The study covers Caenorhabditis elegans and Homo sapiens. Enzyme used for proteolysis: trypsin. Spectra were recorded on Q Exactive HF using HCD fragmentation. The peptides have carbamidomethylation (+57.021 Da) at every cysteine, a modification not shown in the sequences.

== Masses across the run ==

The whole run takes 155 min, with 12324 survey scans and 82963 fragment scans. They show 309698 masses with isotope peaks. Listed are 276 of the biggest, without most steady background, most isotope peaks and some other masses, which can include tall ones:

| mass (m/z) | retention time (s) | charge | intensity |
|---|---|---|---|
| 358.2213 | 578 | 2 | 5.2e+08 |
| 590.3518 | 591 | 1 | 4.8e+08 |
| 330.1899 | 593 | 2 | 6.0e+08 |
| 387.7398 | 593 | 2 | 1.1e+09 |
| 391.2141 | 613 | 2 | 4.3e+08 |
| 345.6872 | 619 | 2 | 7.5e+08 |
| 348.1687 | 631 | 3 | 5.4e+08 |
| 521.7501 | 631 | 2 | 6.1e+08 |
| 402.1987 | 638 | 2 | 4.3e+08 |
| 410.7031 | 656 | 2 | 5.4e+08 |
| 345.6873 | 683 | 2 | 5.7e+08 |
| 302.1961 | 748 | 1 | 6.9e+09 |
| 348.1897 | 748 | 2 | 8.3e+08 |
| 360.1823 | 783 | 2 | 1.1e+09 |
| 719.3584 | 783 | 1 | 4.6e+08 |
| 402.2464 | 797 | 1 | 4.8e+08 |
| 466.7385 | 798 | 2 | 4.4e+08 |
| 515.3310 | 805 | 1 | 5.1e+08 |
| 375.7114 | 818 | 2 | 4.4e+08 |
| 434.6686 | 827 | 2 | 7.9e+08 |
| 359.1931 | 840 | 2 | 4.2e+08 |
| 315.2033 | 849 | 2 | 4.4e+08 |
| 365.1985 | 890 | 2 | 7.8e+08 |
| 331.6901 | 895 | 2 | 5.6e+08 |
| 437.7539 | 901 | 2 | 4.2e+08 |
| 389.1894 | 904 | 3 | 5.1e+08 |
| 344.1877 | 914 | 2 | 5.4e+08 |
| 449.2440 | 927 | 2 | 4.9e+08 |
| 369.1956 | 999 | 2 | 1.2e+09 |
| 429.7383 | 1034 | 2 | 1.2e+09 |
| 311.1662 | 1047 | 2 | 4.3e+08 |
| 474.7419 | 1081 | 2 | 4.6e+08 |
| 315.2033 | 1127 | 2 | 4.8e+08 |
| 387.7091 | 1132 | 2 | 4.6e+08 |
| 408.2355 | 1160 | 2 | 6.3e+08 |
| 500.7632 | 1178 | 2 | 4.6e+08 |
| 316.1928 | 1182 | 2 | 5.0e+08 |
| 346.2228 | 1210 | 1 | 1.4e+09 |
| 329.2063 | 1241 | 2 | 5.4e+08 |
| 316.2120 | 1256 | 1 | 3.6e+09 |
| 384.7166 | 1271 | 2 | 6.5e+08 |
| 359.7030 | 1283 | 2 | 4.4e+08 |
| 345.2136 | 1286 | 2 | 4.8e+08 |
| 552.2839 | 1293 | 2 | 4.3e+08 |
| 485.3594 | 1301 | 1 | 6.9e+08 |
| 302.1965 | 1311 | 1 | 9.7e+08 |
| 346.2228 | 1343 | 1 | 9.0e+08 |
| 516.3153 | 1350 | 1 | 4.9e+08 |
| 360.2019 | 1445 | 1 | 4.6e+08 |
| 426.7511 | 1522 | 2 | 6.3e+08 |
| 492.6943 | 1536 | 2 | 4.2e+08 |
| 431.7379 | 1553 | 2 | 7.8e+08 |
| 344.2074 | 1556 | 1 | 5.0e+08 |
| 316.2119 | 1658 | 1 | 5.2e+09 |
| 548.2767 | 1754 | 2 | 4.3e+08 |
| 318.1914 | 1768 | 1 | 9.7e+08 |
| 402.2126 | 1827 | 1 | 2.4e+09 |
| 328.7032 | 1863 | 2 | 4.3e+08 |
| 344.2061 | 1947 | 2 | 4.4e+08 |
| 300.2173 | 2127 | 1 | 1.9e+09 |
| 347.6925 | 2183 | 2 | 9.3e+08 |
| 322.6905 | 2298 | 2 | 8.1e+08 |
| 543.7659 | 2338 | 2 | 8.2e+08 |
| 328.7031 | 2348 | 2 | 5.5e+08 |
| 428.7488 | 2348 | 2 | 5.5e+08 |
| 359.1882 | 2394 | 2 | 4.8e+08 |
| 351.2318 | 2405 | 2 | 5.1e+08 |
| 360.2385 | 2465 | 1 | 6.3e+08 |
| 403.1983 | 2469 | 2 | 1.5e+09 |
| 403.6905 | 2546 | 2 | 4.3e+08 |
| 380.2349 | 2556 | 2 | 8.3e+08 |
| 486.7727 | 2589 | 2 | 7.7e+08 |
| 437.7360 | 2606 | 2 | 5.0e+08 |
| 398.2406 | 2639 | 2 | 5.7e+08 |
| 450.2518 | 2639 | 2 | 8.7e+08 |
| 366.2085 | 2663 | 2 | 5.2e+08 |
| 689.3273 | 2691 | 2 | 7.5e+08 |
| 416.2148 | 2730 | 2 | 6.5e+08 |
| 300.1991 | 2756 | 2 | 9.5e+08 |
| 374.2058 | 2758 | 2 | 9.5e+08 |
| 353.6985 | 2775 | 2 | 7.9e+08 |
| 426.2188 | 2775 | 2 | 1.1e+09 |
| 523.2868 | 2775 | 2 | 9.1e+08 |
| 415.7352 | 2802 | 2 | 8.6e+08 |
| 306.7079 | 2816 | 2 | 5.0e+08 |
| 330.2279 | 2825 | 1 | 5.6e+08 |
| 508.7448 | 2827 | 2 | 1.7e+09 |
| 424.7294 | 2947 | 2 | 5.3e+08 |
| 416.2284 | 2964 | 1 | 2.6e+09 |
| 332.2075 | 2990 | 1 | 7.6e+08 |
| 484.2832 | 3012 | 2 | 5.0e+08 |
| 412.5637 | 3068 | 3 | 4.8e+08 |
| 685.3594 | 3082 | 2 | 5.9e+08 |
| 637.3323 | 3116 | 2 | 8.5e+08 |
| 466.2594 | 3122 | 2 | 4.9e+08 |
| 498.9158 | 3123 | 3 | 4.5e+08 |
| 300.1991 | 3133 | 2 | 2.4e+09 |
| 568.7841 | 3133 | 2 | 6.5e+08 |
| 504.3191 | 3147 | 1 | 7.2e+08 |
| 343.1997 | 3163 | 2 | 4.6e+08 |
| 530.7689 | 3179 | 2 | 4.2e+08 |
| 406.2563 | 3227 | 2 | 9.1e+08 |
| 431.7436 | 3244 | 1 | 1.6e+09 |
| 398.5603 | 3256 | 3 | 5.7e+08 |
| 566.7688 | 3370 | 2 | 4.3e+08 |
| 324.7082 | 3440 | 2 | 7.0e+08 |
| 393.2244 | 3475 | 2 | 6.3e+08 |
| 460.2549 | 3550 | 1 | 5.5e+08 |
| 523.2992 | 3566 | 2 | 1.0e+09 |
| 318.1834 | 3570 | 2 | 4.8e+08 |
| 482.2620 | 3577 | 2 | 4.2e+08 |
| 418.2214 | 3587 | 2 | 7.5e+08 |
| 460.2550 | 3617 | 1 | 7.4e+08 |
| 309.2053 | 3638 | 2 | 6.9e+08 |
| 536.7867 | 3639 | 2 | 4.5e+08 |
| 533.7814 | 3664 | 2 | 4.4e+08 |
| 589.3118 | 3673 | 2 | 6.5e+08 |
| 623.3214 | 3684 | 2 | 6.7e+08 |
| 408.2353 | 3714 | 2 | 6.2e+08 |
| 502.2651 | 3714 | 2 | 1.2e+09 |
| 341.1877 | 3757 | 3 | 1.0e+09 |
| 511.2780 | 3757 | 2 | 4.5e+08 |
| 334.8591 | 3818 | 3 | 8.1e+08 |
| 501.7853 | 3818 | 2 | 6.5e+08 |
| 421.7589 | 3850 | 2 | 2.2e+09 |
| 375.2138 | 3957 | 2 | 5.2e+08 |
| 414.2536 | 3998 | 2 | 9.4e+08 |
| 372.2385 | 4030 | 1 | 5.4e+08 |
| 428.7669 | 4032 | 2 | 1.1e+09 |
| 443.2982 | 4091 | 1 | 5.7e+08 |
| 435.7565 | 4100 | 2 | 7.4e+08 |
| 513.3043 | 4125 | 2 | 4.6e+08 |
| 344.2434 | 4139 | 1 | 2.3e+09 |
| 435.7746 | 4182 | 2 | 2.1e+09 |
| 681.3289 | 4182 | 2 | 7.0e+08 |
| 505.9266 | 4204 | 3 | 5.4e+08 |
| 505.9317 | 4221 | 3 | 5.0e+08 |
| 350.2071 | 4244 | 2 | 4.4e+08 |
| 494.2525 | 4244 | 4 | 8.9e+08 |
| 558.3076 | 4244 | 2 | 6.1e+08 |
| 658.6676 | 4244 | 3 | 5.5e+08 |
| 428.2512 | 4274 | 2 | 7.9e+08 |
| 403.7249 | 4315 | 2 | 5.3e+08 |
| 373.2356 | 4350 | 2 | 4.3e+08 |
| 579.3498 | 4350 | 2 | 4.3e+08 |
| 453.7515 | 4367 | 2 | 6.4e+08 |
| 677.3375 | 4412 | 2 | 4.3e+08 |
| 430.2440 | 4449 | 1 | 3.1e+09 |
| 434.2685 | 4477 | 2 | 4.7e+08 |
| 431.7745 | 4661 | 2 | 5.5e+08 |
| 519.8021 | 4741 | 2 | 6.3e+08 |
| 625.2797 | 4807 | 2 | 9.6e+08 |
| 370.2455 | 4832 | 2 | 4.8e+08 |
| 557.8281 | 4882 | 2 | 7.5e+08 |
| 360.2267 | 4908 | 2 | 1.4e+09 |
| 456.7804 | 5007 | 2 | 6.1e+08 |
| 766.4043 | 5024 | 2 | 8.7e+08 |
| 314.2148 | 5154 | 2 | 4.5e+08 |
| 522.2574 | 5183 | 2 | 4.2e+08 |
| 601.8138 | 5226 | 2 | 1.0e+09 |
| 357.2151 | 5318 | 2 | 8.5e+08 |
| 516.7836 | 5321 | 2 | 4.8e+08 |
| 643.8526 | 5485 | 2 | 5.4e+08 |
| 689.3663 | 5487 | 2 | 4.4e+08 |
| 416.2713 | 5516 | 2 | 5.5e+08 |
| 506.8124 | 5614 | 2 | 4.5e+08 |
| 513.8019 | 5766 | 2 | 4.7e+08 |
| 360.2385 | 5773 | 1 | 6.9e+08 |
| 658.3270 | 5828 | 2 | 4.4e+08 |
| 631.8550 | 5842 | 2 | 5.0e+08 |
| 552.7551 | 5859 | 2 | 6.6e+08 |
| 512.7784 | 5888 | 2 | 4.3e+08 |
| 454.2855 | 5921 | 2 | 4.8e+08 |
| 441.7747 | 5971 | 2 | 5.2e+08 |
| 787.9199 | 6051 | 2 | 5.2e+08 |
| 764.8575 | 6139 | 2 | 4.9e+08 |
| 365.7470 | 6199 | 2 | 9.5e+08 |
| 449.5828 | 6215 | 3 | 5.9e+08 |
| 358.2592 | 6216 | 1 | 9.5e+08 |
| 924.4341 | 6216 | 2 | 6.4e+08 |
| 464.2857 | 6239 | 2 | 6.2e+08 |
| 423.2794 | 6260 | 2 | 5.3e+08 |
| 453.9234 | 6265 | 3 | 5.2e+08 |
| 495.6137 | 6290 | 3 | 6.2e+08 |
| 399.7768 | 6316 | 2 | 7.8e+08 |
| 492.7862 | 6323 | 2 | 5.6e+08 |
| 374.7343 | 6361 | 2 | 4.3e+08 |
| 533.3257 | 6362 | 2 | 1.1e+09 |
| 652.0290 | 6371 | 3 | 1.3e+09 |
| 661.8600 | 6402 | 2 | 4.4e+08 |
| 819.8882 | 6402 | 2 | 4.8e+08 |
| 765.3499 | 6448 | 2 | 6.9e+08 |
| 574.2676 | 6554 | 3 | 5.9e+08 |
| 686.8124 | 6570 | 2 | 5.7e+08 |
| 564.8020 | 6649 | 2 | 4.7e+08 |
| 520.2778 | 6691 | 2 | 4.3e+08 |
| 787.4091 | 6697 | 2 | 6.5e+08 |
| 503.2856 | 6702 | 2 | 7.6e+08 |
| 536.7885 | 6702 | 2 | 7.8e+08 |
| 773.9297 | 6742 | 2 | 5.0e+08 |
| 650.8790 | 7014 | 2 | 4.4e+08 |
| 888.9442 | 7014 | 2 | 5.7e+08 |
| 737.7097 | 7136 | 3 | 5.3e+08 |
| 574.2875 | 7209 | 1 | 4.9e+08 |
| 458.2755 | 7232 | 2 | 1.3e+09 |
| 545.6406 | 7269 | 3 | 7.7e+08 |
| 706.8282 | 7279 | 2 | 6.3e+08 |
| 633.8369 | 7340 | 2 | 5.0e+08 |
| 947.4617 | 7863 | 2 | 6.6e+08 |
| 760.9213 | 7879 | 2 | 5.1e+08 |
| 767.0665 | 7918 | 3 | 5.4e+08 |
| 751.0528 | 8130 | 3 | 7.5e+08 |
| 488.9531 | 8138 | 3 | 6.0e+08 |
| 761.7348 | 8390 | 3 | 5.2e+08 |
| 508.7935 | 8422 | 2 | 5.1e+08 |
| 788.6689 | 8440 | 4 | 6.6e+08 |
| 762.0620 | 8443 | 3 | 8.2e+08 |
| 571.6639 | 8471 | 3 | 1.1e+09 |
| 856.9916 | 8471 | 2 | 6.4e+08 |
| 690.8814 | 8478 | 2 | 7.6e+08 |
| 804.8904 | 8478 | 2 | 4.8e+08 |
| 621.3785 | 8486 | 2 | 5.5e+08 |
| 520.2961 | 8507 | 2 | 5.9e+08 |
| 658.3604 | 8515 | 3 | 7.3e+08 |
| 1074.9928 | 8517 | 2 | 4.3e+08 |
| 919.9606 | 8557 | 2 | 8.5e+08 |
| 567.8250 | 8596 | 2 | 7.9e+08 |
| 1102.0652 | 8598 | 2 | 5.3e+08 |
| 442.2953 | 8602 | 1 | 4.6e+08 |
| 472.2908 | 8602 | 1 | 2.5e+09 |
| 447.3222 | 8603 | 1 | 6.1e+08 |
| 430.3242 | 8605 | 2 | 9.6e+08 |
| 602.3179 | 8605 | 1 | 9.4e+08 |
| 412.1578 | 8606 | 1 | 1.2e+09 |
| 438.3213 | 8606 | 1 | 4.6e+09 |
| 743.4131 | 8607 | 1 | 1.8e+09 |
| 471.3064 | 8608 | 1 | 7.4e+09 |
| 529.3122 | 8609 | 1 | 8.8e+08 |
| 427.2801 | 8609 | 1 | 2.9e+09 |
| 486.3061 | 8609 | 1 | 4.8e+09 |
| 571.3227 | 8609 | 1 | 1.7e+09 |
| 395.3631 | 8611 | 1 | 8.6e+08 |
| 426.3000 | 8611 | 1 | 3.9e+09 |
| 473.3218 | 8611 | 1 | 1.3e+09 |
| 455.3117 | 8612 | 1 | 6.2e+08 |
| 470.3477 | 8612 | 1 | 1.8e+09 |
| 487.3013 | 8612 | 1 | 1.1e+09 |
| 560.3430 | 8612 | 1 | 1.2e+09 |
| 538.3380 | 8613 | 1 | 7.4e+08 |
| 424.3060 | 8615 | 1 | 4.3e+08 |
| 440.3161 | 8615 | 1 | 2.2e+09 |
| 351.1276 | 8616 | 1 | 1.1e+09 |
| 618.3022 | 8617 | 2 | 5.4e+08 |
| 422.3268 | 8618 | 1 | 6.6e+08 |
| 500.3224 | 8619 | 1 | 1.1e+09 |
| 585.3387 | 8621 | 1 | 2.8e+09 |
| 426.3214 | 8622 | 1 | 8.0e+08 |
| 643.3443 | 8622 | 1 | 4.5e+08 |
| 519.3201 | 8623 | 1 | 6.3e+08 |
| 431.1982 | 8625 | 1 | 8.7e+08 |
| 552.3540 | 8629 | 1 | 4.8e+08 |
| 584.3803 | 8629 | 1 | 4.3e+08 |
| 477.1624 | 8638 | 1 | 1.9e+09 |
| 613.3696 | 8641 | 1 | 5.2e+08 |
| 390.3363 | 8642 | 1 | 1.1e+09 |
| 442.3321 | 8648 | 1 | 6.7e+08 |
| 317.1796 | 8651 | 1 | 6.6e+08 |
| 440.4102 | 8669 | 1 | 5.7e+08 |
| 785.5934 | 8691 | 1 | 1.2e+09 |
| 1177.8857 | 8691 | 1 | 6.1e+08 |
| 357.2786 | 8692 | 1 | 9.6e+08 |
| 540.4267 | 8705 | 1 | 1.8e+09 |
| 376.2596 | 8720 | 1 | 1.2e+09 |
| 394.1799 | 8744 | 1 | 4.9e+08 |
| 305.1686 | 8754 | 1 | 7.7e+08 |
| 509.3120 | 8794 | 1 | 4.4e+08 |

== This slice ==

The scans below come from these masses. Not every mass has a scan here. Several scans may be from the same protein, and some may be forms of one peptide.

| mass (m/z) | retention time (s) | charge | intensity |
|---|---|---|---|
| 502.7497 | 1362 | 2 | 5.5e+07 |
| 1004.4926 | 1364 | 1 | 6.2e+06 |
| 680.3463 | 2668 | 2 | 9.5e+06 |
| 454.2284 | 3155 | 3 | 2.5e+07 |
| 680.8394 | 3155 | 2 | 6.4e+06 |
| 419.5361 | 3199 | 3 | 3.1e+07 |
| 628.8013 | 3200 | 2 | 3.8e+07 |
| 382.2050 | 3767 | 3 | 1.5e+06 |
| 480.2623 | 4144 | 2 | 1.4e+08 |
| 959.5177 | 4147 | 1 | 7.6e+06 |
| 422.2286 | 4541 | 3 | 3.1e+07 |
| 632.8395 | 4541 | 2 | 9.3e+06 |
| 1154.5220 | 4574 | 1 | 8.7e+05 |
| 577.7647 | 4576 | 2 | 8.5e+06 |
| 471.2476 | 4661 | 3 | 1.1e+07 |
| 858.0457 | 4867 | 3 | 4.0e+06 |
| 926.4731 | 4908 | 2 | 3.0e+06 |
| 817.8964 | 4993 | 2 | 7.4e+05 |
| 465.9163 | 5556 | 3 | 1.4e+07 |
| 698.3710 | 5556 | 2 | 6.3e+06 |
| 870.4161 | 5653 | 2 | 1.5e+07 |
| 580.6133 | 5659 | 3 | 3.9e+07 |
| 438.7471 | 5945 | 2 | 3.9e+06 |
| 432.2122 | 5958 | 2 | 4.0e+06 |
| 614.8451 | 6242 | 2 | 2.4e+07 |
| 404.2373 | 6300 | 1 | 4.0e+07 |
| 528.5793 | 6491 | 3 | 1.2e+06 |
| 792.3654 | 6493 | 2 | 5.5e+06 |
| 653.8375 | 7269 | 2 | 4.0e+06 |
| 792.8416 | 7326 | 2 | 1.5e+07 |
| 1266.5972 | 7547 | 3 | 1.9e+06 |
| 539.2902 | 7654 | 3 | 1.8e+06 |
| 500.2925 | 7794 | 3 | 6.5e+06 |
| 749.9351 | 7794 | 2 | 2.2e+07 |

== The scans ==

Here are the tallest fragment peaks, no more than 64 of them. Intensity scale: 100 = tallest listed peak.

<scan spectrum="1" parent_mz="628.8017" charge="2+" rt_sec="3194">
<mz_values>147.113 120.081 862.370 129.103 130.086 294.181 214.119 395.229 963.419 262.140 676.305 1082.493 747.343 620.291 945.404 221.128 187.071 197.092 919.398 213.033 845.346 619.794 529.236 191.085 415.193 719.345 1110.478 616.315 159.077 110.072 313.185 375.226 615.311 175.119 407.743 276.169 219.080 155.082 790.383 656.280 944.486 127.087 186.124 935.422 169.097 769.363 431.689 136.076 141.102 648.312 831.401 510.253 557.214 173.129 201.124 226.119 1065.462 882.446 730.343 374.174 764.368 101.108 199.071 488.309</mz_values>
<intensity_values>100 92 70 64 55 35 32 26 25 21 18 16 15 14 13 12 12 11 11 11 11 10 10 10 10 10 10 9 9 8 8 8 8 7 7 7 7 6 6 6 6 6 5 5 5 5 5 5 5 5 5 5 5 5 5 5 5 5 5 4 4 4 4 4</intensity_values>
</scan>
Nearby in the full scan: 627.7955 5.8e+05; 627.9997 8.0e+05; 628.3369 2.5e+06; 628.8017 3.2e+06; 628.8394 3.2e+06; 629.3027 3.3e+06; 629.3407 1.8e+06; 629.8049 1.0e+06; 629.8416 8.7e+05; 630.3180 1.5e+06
Top hit: REEGGFADTFK - almost certain, 99%
Protein: Annexin (nex-3, Q27473)
Interpreted peaks:
ion	m/z
imm(K)	101.108
imm(F)	120.081
y1-H2O	129.103
y1-NH3	130.086
y1	147.113
int(EG-CO)	159.077
int(EG)	187.071
y2-H2O	276.169
y2	294.181
b7 2+	374.174
y3	395.229
b3	415.193
b8 2+	431.689
y4	510.253
b5	529.236
precursor-H2O 2+	619.794
precursor-NH3 2+	620.291
a6	648.312
b6	676.305
a7	719.345
b7	747.343
b8-NH3	845.346
b8	862.370
a9	935.422
b9-H2O	945.404
b9	963.419
a10	1082.493
b10	1110.478
Likely also present: M[+15.9949]ANSHVILIDK, charge 2, m/z 628.84; its peaks: b2 219.080, y2 262.140, y3 375.226, y4 488.309, b5 557.214, b6 656.280, b7 769.363, b8 882.446

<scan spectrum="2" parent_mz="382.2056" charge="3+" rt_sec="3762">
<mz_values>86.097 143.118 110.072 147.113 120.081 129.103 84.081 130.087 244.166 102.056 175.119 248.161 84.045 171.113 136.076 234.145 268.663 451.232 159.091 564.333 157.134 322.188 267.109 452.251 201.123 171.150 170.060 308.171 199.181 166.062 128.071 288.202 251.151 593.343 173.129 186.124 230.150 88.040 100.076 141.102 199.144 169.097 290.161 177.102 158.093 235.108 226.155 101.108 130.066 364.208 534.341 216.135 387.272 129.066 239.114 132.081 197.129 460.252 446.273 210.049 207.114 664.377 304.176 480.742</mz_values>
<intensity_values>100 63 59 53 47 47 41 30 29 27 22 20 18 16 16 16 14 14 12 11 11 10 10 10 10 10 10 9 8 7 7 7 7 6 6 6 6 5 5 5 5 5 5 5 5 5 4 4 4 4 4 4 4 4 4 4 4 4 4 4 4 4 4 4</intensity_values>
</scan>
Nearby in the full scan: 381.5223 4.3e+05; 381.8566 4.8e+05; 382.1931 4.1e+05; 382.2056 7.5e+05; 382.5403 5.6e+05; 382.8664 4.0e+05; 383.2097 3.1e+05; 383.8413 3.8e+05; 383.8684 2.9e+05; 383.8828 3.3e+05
Top hit: AIHELEGFTK - almost certain, 99%
Protein: HAD family phosphatase (bigr-1, O17860)
Interpreted peaks:
ion	m/z
imm(E-H2O)	84.045
imm(K-NH3)	84.081
imm(L/I)	86.097
imm(K)	101.108
imm(E)	102.056
imm(H)	110.072
imm(F)	120.081
y1-H2O	129.103
y1-NH3	130.087
y1	147.113
a2	157.134
y2-H2O	230.150
int(HE-CO)	239.114
y2	248.161
int(IH)	251.151
int(HE)	267.109
b3-H2O	304.176
b3	322.188
b4	451.232
y4	452.251
y8 2+	480.742

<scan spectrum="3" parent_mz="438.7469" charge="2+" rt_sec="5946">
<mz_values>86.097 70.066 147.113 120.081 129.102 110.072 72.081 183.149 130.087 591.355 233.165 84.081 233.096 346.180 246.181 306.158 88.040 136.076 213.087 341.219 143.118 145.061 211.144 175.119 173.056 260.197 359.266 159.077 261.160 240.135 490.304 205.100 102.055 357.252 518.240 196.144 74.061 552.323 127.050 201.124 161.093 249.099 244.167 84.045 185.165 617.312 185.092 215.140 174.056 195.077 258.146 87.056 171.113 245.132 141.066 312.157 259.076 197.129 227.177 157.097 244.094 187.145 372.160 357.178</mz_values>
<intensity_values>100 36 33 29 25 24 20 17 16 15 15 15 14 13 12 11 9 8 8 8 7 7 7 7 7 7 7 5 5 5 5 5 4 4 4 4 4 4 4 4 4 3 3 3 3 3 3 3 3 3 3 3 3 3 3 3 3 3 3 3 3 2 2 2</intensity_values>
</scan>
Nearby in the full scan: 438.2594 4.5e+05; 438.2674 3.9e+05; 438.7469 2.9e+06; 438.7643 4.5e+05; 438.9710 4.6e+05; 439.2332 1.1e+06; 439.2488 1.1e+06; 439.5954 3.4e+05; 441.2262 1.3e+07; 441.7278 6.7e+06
Top hit: DGLTMLVK - almost certain, 99%
Protein: Annexin (nex-3, Q27473)
Interpreted peaks:
ion	m/z
imm(V)	72.081
imm(T)	74.061
imm(K-NH3)	84.081
imm(L/I)	86.097
a1	88.040
y1-H2O	129.102
y1-NH3	130.087
a2	145.061
y1	147.113
b2	173.056
y2	246.181
a3	258.146
int(LTM)	346.180
y3	359.266
y4	490.304
y5	591.355

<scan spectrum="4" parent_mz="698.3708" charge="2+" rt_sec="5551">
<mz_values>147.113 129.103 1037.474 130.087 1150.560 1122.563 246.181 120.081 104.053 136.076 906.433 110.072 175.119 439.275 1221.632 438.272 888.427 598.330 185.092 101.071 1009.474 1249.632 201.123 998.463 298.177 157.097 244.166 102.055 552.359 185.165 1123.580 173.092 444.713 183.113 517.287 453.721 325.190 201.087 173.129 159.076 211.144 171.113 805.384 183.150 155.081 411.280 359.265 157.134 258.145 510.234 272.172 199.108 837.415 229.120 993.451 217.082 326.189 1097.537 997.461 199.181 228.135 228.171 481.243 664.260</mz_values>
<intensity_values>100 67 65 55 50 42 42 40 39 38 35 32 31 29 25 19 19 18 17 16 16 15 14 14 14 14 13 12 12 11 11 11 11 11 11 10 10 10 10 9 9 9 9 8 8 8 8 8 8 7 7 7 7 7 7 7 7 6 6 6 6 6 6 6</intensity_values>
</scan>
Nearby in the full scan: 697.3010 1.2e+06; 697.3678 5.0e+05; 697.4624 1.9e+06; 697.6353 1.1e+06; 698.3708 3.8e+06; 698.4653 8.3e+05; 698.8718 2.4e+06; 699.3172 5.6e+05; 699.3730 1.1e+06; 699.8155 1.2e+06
Relative to scan 3, this peptide measures about 519.25 Da heavier. Recurring here: that scan's y1, y2 and y3.
Top hit: AEYRDGLTMLVK - almost certain, 99%
Protein: Annexin (nex-3, Q27473)
Interpreted peaks:
ion	m/z
imm(E)	102.055
imm(M)	104.053
y1-H2O	129.103
y1-NH3	130.087
imm(Y)	136.076
y1	147.113
int(GL)	171.113
a2	173.092
b2	201.087
y2-H2O	228.171
y2	246.181
y3	359.265
b8-H2O 2+	444.713
b8 2+	453.721
b9-H2O 2+	510.234
y10 2+	598.330
b7	805.384
b8-H2O	888.427
b8	906.433
a9	1009.474
b9	1037.474
a10	1122.563
b10	1150.560
a11	1221.632
b11	1249.632

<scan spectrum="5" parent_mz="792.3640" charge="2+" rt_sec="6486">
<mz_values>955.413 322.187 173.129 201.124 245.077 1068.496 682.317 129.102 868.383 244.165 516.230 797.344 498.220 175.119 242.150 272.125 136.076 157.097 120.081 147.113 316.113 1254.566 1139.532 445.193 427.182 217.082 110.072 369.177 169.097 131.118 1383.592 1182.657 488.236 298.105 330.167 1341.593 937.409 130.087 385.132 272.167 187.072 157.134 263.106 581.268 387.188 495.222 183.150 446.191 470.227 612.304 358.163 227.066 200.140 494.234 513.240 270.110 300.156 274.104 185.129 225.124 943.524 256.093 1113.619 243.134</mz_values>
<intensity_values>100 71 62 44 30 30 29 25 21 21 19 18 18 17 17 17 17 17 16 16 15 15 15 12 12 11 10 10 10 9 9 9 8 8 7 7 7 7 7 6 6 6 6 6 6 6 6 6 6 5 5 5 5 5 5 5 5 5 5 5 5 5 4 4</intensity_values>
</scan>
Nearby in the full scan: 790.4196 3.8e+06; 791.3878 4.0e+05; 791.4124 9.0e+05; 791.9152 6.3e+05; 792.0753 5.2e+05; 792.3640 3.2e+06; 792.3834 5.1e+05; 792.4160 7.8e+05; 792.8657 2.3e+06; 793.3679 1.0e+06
Top hit: SLEDAISADTSGDFR - almost certain, 99%
Protein: Annexin (nex-3, Q27473)
Interpreted peaks:
ion	m/z
imm(F)	120.081
int(AI-CO)	157.134
a2	173.129
y1	175.119
int(AI)	185.129
int(DA)	187.072
b2	201.124
int(DT)	217.082
int(LE-H2O)	225.124
int(ED-H2O)	227.066
int(LE)	243.134
int(ED)	245.077
int(SAD-H2O)	256.093
int(SAD)	274.104
int(EDA-H2O)	298.105
int(DAI)	300.156
int(EDA)	316.113
y2	322.187
b3	330.167
int(LED)	358.163
int(DAIS)	387.188
b4-H2O	427.182
b4	445.193
a5	488.236
y4	494.234
b5-H2O	498.220
b5	516.230
y5	581.268
y6	682.317
y7	797.344
y8	868.383
y9-H2O	937.409
y9	955.413
y10	1068.496
y11	1139.532
y12	1254.566
y13	1383.592

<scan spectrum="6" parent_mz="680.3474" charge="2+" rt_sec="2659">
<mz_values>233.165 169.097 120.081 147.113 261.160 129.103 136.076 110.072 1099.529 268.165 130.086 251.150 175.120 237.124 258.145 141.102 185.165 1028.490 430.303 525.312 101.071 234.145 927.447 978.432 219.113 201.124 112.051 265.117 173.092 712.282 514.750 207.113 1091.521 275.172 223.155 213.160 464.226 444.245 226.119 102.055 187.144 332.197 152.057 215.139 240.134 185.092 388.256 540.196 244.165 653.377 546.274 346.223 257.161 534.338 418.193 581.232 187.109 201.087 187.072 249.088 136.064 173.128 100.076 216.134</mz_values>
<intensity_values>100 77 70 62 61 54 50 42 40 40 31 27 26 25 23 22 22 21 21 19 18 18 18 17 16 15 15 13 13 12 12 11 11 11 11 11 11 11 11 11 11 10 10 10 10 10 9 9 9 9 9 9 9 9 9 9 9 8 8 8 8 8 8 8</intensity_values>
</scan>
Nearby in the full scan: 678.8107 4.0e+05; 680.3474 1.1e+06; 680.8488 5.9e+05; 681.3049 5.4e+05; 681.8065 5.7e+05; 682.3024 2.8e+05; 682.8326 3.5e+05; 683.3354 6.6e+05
Top hit: IFATCNGAHIQK - almost certain, 99%
Protein: Annexin (nex-3, Q27473)
Interpreted peaks:
ion	m/z
imm(Q)	101.071
imm(H)	110.072
imm(F)	120.081
y1-H2O	129.103
y1-NH3	130.086
y1	147.113
int(AT)	173.092
int(FA)	219.113
int(HI-CO)	223.155
a2	233.165
int(HI)	251.150
y2-H2O	257.161
y2-NH3	258.145
b2	261.160
y2	275.172
b3	332.197
y3	388.256
y8 2+	464.226
y9 2+	514.750
y4	525.312
y6	653.377
y8	927.447
y9	1028.490
y10	1099.529

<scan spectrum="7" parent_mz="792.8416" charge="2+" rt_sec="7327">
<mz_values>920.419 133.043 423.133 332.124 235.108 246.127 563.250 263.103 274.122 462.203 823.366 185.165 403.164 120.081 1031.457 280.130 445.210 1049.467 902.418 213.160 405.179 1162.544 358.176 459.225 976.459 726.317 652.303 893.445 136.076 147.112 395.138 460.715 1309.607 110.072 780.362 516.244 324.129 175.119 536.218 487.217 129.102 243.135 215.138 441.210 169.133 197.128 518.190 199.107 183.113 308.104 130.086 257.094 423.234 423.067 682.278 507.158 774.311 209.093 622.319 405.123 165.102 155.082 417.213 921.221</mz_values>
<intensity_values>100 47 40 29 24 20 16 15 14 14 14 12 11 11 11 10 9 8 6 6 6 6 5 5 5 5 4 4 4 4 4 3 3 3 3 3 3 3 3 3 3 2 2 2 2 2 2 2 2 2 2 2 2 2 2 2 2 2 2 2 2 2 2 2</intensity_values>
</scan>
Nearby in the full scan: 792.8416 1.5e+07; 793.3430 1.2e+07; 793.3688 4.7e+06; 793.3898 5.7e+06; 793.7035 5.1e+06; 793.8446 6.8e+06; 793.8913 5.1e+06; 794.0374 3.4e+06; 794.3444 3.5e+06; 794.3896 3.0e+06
Top hit: no peptide assigned

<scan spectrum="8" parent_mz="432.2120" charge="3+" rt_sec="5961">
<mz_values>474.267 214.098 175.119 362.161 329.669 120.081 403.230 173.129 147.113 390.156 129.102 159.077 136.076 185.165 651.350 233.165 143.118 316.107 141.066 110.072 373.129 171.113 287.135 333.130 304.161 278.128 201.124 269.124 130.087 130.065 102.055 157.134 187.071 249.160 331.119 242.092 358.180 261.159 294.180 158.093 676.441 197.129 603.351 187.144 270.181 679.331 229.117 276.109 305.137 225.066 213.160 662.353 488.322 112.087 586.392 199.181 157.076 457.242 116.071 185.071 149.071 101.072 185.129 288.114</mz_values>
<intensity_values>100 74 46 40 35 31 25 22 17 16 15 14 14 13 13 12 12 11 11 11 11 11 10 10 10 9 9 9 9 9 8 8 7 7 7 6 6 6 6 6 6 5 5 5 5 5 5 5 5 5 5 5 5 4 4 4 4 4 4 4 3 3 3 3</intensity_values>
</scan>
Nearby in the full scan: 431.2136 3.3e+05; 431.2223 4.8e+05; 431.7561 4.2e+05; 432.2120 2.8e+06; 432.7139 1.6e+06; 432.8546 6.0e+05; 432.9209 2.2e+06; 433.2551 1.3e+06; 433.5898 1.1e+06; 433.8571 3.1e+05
Top hit: none found

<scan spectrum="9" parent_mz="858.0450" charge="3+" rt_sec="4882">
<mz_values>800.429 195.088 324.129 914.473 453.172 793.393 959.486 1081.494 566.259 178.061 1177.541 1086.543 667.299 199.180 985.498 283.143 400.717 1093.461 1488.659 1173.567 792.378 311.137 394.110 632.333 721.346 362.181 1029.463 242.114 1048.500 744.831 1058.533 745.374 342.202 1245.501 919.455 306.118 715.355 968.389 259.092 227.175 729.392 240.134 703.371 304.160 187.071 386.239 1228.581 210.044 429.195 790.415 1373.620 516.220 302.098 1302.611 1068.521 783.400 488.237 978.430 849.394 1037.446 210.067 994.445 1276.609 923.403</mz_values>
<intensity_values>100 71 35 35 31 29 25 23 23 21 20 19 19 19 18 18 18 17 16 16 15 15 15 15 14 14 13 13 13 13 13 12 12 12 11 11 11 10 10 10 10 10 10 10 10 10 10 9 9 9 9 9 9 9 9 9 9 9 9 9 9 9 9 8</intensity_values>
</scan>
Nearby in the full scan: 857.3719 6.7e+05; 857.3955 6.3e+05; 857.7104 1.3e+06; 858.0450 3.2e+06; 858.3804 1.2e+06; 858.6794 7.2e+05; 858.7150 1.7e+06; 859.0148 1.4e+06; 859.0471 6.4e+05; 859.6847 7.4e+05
Top hit: GAGGFGSTGESTM[+15.9949]NSETANPATNLER - highly likely, 90%
Protein: dUTP diphosphatase (dut-1, G5EET2)
Interpreted peaks:
ion	m/z
y2	304.160
y7 2+	400.717
b6-H2O	429.195
b7-H2O	516.220
y5	632.333
y6	703.371
y7-NH3	783.400
y7	800.429
y8	914.473
y9	985.498
y10	1086.543
y12	1302.611

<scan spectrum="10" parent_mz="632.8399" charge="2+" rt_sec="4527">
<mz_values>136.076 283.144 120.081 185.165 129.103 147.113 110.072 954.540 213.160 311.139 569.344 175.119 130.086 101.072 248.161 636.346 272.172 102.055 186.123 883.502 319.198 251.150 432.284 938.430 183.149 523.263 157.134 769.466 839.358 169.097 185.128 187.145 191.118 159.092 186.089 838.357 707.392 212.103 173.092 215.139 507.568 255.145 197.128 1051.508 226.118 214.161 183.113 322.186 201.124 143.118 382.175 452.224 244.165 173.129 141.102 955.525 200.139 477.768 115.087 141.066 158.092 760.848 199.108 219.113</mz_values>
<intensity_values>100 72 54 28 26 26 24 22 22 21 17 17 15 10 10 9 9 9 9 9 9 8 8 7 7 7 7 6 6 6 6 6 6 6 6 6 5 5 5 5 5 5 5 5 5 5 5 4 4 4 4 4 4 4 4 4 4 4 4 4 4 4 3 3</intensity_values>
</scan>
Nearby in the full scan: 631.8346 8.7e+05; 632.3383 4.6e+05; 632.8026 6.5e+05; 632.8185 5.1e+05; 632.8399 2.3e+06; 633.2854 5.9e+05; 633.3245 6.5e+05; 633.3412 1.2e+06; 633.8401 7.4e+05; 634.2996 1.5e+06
Top hit: YFANSIHLATK - almost certain, 99%
Protein: Annexin (nex-3, Q27473)
Interpreted peaks:
ion	m/z
imm(H)	110.072
imm(F)	120.081
y1-H2O	129.103
y1-NH3	130.086
imm(Y)	136.076
y1	147.113
int(LA-CO)	157.134
int(AN-CO)	158.092
int(AT)	173.092
int(SI-CO)	173.129
int(SI-H2O)	183.113
int(LA)	185.128
int(AN)	186.089
int(FA-CO)	191.118
int(SI)	201.124
int(FA)	219.113
y2	248.161
int(IH)	251.150
a2	283.144
b2	311.139
y3	319.198
int(HLA)	322.186
b3	382.175
y4	432.284
int(NSIH)	452.224
y9 2+	477.768
y5	569.344
y7	769.466
y8	883.502
y9	954.540

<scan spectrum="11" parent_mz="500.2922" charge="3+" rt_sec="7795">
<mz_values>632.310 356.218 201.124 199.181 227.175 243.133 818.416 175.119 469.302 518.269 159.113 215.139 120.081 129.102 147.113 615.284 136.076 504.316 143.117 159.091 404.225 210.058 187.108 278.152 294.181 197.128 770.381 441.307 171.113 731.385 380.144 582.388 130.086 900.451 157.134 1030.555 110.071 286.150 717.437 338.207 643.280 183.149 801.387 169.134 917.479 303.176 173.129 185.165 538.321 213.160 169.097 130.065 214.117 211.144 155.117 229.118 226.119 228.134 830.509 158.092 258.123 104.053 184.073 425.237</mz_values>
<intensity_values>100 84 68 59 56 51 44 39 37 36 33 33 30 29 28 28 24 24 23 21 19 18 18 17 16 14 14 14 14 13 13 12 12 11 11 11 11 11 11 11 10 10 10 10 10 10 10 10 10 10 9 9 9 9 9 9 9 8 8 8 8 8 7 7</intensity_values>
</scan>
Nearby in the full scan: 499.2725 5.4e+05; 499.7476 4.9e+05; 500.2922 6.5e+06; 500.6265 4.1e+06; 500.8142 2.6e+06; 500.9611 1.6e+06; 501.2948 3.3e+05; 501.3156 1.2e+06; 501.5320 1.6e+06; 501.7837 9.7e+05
Top hit: ILEILVSVNNTQR - almost certain, 99%
Protein: Annexin (nex-3, Q27473)
Interpreted peaks:
ion	m/z
y1-NH3	158.092
int(VS-CO)	159.113
int(VS-H2O)	169.097
y1	175.119
int(LV-CO)	185.165
int(VS)	187.108
a2	199.181
int(LV)	213.160
int(VN)	214.117
int(LE-CO)	215.139
b2	227.175
int(LE)	243.133
y2-NH3	286.150
y2	303.176
b3-H2O	338.207
b3	356.218
y3	404.225
a4	441.307
b4	469.302
y4	518.269
b5	582.388
y5-NH3	615.284
y5	632.310
y6	731.385
y7-NH3	801.387
y7	818.416
y8-NH3	900.451
y8	917.479
y9	1030.555

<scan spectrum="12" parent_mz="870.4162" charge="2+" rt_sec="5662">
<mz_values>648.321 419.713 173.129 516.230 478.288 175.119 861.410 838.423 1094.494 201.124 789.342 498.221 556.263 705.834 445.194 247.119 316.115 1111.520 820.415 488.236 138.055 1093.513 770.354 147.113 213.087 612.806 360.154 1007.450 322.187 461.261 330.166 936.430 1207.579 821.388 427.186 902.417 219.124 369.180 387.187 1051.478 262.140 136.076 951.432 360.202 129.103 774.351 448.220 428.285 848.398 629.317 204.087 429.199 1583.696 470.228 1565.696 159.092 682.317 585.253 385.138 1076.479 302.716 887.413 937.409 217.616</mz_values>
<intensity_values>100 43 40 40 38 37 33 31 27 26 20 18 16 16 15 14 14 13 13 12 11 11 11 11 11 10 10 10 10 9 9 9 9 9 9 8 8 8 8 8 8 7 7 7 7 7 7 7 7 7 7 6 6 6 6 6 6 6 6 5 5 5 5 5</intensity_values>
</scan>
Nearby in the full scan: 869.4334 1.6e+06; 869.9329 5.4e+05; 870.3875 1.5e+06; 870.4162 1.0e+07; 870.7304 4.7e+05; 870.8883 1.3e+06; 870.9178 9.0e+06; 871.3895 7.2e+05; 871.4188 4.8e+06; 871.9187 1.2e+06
Against scan 5, the neutral mass is about 156.10 Da heavier. Shared peaks include that scan's b2, b3, b4, b5 and y1. Shifted by that mass: that scan's y2 to 478.288 (y3 here), y6 to 838.423 (y7 here), y9 to 1111.520 (y10 here).
Top hit: SLEDAISADTSGDFRR - almost certain, 99%
Protein: Annexin (nex-3, Q27473)
Interpreted peaks:
ion	m/z
a2	173.129
y1	175.119
b2	201.124
int(EDA)	316.115
b3	330.166
int(DAIS)	387.187
b4-H2O	427.186
int(LEDA)	429.199
b4	445.194
y3-NH3	461.261
y3	478.288
a5	488.236
b5-H2O	498.221
b5	516.230
y10 2+	556.263
y11 2+	612.806
b6	629.317
y12 2+	648.321
y13 2+	705.834
y14 2+	770.354
b15-H2O 2+	774.351
y7-H2O	820.415
y7-NH3	821.388
y7	838.423
precursor-H2O 2+	861.410
b9	902.417
y8-NH3	936.430
y9-NH3	1007.450
y10-H2O	1093.513
y10-NH3	1094.494
y10	1111.520
y11-NH3	1207.579
b15	1565.696

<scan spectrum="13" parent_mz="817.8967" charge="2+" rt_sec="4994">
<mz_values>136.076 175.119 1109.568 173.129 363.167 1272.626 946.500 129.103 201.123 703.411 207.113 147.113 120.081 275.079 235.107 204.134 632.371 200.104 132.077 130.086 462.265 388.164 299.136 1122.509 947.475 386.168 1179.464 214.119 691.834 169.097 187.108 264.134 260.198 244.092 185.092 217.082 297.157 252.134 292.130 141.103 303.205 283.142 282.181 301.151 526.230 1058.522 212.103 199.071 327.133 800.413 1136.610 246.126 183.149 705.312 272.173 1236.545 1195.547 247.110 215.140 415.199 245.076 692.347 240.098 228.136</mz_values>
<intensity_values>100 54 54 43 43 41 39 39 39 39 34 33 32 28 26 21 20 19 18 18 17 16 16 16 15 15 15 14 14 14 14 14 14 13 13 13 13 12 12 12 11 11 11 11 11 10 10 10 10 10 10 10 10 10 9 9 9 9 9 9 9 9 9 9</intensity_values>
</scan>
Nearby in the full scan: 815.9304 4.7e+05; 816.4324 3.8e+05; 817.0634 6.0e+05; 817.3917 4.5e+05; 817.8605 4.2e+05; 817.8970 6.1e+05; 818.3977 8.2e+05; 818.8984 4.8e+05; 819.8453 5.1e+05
Top hit: YAQYYQDAGISTVR - almost certain, 99%
Protein: Transmembrane protein 53 (CELE_T24H10.4, Q22750)
Interpreted peaks:
ion	m/z
imm(Y)	136.076
int(IS-CO)	173.129
y1	175.119
int(AQ)	200.104
int(IS)	201.123
a2	207.113
b2	235.107
int(QD)	244.092
int(QY-CO)	264.134
int(QY)	292.130
int(YY)	327.133
b3	363.167
y4	462.265
b4	526.230
y6	632.371
y12-H2O 2+	691.834
y7	703.411
y9	946.500
y10	1109.568
y11	1272.626

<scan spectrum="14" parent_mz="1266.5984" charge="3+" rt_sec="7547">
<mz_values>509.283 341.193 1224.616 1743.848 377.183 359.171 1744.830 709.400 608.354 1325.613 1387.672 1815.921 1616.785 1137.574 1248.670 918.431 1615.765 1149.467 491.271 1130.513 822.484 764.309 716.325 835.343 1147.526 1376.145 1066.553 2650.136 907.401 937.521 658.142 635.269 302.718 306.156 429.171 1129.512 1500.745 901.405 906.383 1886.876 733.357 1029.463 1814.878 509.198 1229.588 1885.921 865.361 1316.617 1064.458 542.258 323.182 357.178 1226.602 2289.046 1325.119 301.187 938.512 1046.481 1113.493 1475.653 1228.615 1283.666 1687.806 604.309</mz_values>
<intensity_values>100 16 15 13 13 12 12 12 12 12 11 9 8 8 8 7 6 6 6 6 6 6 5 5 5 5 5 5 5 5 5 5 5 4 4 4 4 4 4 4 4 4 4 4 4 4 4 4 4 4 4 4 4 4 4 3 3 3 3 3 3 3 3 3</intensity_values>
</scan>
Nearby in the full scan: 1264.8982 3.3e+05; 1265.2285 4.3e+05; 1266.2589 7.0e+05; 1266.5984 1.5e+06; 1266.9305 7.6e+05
Top hit: FTQLNENAQTPTYGSEEAAGADLYSAEDITVPAHGK at M+2 - almost certain, 99%
Protein: dUTP diphosphatase (dut-1, G5EET2)
Interpreted peaks:
ion	m/z
int(PAH)	306.156
y3-H2O	323.182
y3	341.193
int(LNE)	357.178
b3-H2O	359.171
b3	377.183
int(NENA)	429.171
y5	509.283
b5	604.309
y6	608.354
int(PTYGSE)	635.269
y7	709.400
b6-NH3	716.325
b6	733.357
y8	822.484
b8-NH3	901.405
b8	918.431
y9	937.521
b9-NH3	1029.463
b9	1046.481
y10	1066.553
b10-H2O	1129.512
b10-NH3	1130.513
y11	1137.574
b10	1147.526
y12	1224.616
b11-H2O	1226.602
y26-NH3 2+	1316.617
y26 2+	1325.119
y26 2+ isotope	1325.613
y13	1387.672
y14	1500.745
y15	1615.765
y17	1743.848
y18	1814.878
y19	1885.921

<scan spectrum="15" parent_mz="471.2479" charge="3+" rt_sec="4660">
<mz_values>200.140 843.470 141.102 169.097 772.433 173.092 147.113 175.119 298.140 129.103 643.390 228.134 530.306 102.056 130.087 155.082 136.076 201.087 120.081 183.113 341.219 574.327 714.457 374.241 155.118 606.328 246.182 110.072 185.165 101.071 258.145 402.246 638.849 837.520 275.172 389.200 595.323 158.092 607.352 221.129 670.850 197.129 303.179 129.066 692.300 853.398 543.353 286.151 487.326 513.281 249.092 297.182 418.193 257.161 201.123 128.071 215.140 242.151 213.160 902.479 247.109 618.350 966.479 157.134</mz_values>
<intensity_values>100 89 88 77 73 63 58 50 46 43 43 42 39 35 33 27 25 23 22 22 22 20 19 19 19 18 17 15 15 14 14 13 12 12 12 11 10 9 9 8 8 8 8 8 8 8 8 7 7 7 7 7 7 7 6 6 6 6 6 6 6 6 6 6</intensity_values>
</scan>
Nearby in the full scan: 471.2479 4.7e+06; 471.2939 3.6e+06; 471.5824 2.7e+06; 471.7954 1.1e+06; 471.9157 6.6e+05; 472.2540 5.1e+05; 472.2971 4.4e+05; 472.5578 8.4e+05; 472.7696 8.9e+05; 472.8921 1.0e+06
Compared with scan 4, this peptide measures about 15.99 Da heavier. The peaks in common include that scan's b2, y1 and y2. Shifted by that mass, divided by the ion's charge: that scan's y10 2+ to 606.328.
Top hit: AEYRDGLTM[+15.9949]LVK - almost certain, 99%
Protein: Annexin (nex-3, Q27473)
Interpreted peaks:
ion	m/z
imm(E)	102.056
y1-H2O	129.103
y1-NH3	130.087
imm(Y)	136.076
y1	147.113
a2	173.092
b2	201.087
y2	246.182
y5-CH4SO	543.353
y10-CH4SO 2+	574.327
y10 2+	606.328
y5	607.352
y11-CH4SO 2+	638.849
y11 2+	670.850
b6	692.300

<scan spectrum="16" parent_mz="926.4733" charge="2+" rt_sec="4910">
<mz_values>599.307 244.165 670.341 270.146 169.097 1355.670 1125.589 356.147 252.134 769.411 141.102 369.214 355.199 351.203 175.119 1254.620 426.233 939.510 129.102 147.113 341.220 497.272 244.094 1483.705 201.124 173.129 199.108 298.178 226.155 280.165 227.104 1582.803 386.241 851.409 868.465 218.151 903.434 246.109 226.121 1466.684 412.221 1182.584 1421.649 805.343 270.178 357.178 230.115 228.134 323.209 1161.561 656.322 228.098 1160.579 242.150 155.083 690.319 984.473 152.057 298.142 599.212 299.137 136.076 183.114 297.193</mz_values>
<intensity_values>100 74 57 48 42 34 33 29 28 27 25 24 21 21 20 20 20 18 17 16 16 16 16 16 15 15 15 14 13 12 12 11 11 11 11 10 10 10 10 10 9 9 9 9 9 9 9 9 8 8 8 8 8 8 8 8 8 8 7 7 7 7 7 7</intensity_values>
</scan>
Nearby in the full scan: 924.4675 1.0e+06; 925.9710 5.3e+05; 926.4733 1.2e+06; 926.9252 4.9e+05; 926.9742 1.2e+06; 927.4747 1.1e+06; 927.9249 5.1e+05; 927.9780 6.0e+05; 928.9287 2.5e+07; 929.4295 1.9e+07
Top hit: not identified

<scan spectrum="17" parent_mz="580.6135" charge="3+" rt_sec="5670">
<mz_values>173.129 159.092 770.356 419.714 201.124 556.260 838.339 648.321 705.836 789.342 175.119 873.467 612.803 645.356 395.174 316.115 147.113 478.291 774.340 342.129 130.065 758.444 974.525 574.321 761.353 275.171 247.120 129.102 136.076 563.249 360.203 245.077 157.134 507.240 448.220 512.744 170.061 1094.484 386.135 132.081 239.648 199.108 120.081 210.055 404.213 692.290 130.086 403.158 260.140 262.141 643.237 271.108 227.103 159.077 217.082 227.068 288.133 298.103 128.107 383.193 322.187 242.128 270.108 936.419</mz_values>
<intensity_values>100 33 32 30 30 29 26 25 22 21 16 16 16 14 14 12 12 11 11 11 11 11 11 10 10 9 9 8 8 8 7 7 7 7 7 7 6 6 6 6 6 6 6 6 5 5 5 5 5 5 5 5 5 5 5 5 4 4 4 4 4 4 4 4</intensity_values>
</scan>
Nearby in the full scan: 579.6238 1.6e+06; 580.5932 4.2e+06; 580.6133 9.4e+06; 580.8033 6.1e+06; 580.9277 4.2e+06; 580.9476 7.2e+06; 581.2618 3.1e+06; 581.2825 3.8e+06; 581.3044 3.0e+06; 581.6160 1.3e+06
Same neutral mass as scan 12, in a different charge state and at about the same time. Shared peaks include that scan's b2, y1, y3, y10 2+, y11 2+, y12 2+, y13 2+ and y14 2+.
Top hit: SLEDAISADTSGDFRR - almost certain, 99%
Protein: Annexin (nex-3, Q27473)
Interpreted peaks:
ion	m/z
imm(F)	120.081
int(SA)	159.077
a2	173.129
y1	175.119
b2	201.124
int(DT)	217.082
int(ED-H2O)	227.068
y3 2+	239.648
int(ED)	245.077
int(EDA-H2O)	298.103
int(EDA)	316.115
y7 2+	419.714
y3	478.291
y9 2+	512.744
y10 2+	556.260
y11 2+	612.803
y12 2+	648.321
y13 2+	705.836
y14-H2O 2+	761.353
y14 2+	770.356
y8-NH3	936.419
y10-NH3	1094.484

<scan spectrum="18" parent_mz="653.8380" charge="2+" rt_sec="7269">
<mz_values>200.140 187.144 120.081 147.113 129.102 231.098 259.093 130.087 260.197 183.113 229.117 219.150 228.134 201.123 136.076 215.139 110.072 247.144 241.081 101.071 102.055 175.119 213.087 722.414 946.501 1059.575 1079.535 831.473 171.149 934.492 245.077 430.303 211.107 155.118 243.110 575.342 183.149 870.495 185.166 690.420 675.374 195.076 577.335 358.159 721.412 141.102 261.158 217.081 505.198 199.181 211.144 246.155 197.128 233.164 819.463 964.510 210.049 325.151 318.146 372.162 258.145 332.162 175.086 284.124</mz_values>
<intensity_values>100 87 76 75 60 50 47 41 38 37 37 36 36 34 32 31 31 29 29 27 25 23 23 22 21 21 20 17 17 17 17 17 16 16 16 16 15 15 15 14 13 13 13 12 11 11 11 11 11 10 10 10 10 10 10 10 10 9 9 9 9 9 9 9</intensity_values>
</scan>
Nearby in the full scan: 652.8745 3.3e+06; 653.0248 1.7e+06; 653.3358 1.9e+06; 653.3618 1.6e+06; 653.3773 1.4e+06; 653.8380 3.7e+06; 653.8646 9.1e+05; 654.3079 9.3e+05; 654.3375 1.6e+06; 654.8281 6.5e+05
Top hit: NLDNQFSDILK - highly likely, 95%
Protein: Nonsense-mediated mRNA decay factor SMG8 (smg-8, O62301)
Interpreted peaks:
ion	m/z
imm(Q)	101.071
imm(F)	120.081
y1-H2O	129.102
y1-NH3	130.087
y1	147.113
a2	200.140
b2-NH3	211.107
b2	228.134
y2	260.197
b3-H2O	325.151
y5	575.342
y6	722.414
y8-H2O	946.501
y8	964.510
y9	1079.535
Likely also present: EELDELM[+15.9949]AVIK, charge 2, m/z 653.33; its peaks: b2 259.093, y4 430.303, y5 577.335, y6 690.420, y7 819.463, y8 934.492

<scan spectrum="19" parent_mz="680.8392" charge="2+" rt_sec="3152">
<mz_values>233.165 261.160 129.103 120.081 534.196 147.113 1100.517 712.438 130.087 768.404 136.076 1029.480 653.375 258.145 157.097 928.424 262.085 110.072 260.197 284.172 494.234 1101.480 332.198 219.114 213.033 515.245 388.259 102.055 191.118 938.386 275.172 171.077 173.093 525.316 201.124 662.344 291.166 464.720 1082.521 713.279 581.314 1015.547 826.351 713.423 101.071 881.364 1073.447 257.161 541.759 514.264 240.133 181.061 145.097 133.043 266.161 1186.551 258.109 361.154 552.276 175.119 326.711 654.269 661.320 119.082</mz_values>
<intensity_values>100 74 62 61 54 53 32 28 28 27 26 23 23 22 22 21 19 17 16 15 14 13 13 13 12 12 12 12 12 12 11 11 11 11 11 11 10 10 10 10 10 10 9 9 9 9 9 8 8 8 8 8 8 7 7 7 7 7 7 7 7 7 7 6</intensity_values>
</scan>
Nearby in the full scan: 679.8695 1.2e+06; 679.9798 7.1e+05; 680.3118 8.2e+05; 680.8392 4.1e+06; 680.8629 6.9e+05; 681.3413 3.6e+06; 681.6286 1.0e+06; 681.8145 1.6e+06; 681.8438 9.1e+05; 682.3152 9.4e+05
Against scan 6, the neutral mass is about 0.98 Da heavier. The peaks in common include scan 6's b2, b3, y1, y2, y3, y4 and y6. Shifted by that mass, divided by the ion's charge: scan 6's y8 2+ to 464.720, y9 to 1029.480, y9 2+ to 515.245, y10 to 1100.517.
Top hit: IFATCN[+0.9840]GAHIQK - almost certain, 99%
Protein: Annexin (nex-3, Q27473)
Interpreted peaks:
ion	m/z
imm(Q)	101.071
imm(H)	110.072
imm(F)	120.081
y1-H2O	129.103
y1-NH3	130.087
imm(C(cam))	133.043
int(AT-CO)	145.097
y1	147.113
int(AT)	173.093
int(FA-CO)	191.118
int(FA)	219.114
a2	233.165
y2-H2O	257.161
y2-NH3	258.145
b2	261.160
int(TC)	262.085
y2	275.172
b3	332.198
y3	388.259
y8 2+	464.720
y9 2+	515.245
y4	525.316
y10-H2O 2+	541.759
y6	653.375
y7	768.404
y9	1029.480
y10	1100.517

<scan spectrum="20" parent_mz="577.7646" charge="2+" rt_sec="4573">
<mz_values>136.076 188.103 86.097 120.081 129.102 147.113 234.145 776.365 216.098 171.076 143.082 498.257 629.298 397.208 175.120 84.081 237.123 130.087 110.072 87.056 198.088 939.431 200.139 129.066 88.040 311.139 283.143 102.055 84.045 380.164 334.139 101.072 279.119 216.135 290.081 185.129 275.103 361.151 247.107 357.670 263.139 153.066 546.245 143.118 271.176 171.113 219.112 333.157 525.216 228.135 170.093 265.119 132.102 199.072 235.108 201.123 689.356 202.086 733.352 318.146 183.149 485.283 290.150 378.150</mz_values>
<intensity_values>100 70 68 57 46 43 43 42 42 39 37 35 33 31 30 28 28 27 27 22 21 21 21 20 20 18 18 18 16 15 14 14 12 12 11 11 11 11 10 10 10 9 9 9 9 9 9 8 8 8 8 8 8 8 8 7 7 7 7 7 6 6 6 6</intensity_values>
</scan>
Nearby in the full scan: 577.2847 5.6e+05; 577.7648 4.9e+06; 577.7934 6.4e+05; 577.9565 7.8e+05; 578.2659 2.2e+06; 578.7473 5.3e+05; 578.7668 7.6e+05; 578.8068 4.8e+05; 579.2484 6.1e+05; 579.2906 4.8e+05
Top hit: NTYFMTYSK - almost certain, 99%
Protein: Annexin (nex-3, Q27473)
Interpreted peaks:
ion	m/z
imm(K-NH3)	84.081
a1	87.056
imm(F)	120.081
y1-H2O	129.102
y1-NH3	130.087
imm(Y)	136.076
y1	147.113
a2	188.103
b2-H2O	198.088
b2-NH3	199.072
b2	216.098
y2-H2O	216.135
y2	234.145
int(TY-CO)	237.123
int(TY-H2O)	247.107
int(TY)	265.119
int(FM)	279.119
int(YF-CO)	283.143
int(YF)	311.139
b3-H2O	361.151
int(FMT)	380.164
y3	397.208
y4	498.257
y5	629.298
y6	776.365
y7	939.431

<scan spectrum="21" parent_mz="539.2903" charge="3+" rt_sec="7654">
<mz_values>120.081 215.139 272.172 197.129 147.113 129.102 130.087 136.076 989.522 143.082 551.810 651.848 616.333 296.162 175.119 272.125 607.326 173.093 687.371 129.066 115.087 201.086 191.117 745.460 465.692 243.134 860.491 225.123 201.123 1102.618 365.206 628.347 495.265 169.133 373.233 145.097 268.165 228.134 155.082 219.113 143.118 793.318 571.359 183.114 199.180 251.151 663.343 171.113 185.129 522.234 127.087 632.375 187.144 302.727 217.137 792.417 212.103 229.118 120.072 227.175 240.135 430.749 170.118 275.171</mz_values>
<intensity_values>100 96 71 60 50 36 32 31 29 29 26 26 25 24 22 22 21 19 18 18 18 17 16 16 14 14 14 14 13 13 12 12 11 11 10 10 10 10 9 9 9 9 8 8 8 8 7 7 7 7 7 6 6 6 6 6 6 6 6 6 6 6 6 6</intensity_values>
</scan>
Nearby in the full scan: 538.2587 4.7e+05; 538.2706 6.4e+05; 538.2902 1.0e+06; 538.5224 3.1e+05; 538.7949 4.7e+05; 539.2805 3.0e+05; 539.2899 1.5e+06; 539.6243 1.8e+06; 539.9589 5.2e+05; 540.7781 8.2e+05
Top hit: EIAAEIEDLRESLK - almost certain, 99%
Protein: YEATS domain-containing protein (gfl-1, Q21501)
Interpreted peaks:
ion	m/z
y1-H2O	129.102
y1-NH3	130.087
y1	147.113
a2	215.139
b2-H2O	225.123
b2	243.134
int(AAE)	272.125
b3-H2O	296.162
y6 2+	373.233
y7 2+	430.749
y8 2+	495.265
y9 2+	551.810
y10-H2O 2+	607.326
y10 2+	616.333
y5	632.375
y11 2+	651.848
y12 2+	687.371
y6	745.460
y7	860.491
y8	989.522
y9	1102.618

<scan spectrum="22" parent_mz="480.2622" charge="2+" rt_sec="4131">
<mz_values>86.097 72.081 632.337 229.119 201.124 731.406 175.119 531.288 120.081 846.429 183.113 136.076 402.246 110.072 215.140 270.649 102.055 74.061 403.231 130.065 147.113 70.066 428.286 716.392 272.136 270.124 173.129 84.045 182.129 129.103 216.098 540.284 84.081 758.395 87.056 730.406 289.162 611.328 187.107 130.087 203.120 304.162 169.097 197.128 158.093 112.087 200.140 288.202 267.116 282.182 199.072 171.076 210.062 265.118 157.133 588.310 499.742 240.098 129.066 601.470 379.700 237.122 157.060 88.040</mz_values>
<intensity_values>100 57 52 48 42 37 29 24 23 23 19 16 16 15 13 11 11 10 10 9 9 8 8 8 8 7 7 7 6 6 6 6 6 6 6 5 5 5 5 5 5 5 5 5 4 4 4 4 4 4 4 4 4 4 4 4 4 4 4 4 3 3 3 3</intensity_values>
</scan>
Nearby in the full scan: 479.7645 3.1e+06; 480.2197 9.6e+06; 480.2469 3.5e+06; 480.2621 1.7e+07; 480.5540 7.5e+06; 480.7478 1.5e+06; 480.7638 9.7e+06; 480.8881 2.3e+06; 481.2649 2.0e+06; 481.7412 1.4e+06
Top hit: LDVTELNR - almost certain, 99%
Protein: Annexin (nex-3, Q27473)
Interpreted peaks:
ion	m/z
imm(V)	72.081
imm(T)	74.061
imm(E-H2O)	84.045
imm(L/I)	86.097
imm(N)	87.056
imm(D)	88.040
imm(E)	102.055
imm(R-NH3)	112.087
y1-NH3	158.093
y1	175.119
a2	201.124
b2	229.119
y2-NH3	272.136
y2	289.162
y3	402.246
y4	531.288
y5	632.337
y6	731.406
y7	846.429

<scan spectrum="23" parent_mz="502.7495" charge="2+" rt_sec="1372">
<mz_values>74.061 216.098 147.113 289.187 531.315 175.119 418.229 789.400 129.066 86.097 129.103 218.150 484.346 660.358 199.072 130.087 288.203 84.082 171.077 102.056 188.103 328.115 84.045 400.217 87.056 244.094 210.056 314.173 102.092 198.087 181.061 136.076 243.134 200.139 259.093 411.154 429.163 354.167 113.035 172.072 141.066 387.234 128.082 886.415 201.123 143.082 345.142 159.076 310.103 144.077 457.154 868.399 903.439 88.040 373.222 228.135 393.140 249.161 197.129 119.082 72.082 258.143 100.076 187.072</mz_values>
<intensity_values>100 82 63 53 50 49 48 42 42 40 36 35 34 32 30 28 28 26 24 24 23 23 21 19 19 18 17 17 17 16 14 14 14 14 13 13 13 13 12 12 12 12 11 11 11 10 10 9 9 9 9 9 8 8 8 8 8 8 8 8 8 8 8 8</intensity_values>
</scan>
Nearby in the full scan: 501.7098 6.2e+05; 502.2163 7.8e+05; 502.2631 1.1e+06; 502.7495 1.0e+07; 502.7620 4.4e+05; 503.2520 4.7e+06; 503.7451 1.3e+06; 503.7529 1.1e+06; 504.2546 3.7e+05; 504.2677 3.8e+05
Top hit: TNEEIEAAK - almost certain, 99%
Protein: Annexin (nex-3, Q27473)
Interpreted peaks:
ion	m/z
a1	74.061
imm(E-H2O)	84.045
imm(K-NH3)	84.082
imm(L/I)	86.097
imm(N)	87.056
imm(E)	102.056
y1-H2O	129.103
y1-NH3	130.087
int(AA)	143.082
y1	147.113
a2	188.103
b2-H2O	198.087
b2-NH3	199.072
y2-H2O	200.139
y2-NH3	201.123
b2	216.098
y2	218.150
int(EI)	243.134
int(NE)	244.094
int(EE)	259.093
y3	289.187
int(IEA)	314.173
b3-NH3	328.115
b3	345.142
y4-H2O	400.217
y4	418.229
b4-NH3	457.154
y5	531.315
y6	660.358
y7	789.400
y8-NH3	886.415
y8	903.439

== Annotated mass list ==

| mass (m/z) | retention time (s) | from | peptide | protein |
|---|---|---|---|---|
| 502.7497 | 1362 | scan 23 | TNEEIEAAK | nex-3 |
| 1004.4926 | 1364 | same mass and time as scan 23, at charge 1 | TNEEIEAAK | nex-3 |
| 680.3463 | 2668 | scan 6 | IFATCNGAHIQK | nex-3 |
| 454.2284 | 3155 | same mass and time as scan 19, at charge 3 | IFATCN[+0.9840]GAHIQK | nex-3 |
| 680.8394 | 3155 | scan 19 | IFATCN[+0.9840]GAHIQK | nex-3 |
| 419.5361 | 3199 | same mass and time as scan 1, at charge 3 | REEGGFADTFK | nex-3 |
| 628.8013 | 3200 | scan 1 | REEGGFADTFK | nex-3 |
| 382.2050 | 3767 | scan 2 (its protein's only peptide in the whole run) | AIHELEGFTK | bigr-1 (rests on one peptide) |
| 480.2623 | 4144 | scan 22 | LDVTELNR | nex-3 |
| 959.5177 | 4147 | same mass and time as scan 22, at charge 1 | LDVTELNR | nex-3 |
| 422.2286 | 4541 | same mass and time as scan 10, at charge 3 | YFANSIHLATK | nex-3 |
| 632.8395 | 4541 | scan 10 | YFANSIHLATK | nex-3 |
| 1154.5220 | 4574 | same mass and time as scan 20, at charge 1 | NTYFMTYSK | nex-3 |
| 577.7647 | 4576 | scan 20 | NTYFMTYSK | nex-3 |
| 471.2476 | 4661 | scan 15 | AEYRDGLTM[+15.9949]LVK | nex-3 |
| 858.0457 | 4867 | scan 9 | GAGGFGSTGESTM[+15.9949]NSETANPATNLER | dut-1 |
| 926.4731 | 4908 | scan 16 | unlabelled | - |
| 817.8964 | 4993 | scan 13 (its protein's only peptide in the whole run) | YAQYYQDAGISTVR | Transmembrane protein 53 (Q22750) (rests on one peptide) |
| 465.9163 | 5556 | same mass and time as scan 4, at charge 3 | AEYRDGLTMLVK | nex-3 |
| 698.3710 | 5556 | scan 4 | AEYRDGLTMLVK | nex-3 |
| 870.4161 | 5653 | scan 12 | SLEDAISADTSGDFRR | nex-3 |
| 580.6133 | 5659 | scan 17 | SLEDAISADTSGDFRR | nex-3 |
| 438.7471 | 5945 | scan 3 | DGLTMLVK | nex-3 |
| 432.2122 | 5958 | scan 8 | unlabelled | - |
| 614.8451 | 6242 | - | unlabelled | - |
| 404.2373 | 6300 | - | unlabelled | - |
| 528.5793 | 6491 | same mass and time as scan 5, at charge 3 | SLEDAISADTSGDFR | nex-3 |
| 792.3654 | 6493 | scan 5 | SLEDAISADTSGDFR | nex-3 |
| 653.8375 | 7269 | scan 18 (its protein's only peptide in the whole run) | NLDNQFSDILK | smg-8 (rests on one peptide) |
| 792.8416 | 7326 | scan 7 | unlabelled | - |
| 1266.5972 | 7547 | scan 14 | FTQLNENAQTPTYGSEEAAGADLYSAEDITVPAHGK at M+2 | dut-1 |
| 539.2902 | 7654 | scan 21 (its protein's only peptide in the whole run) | EIAAEIEDLRESLK | gfl-1 (rests on one peptide) |
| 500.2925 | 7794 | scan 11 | ILEILVSVNNTQR | nex-3 |
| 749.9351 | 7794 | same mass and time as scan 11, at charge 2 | ILEILVSVNNTQR | nex-3 |

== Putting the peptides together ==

- Scans 1, 3, 4, 5, 6, 10, 11, 12, 15, 17, 19, 20, 22 and 23: 11 peptides of Annexin (nex-3, Q27473). These scans cover residues 33-45, 86-93, 113-146, 156-166, 192-203, 245-255 and 301-312 of its 317 residues.
- Scans 9 and 14: 2 peptides of dUTP diphosphatase (dut-1, G5EET2). These scans cover residues 159-184 and 189-224 of its 491 residues.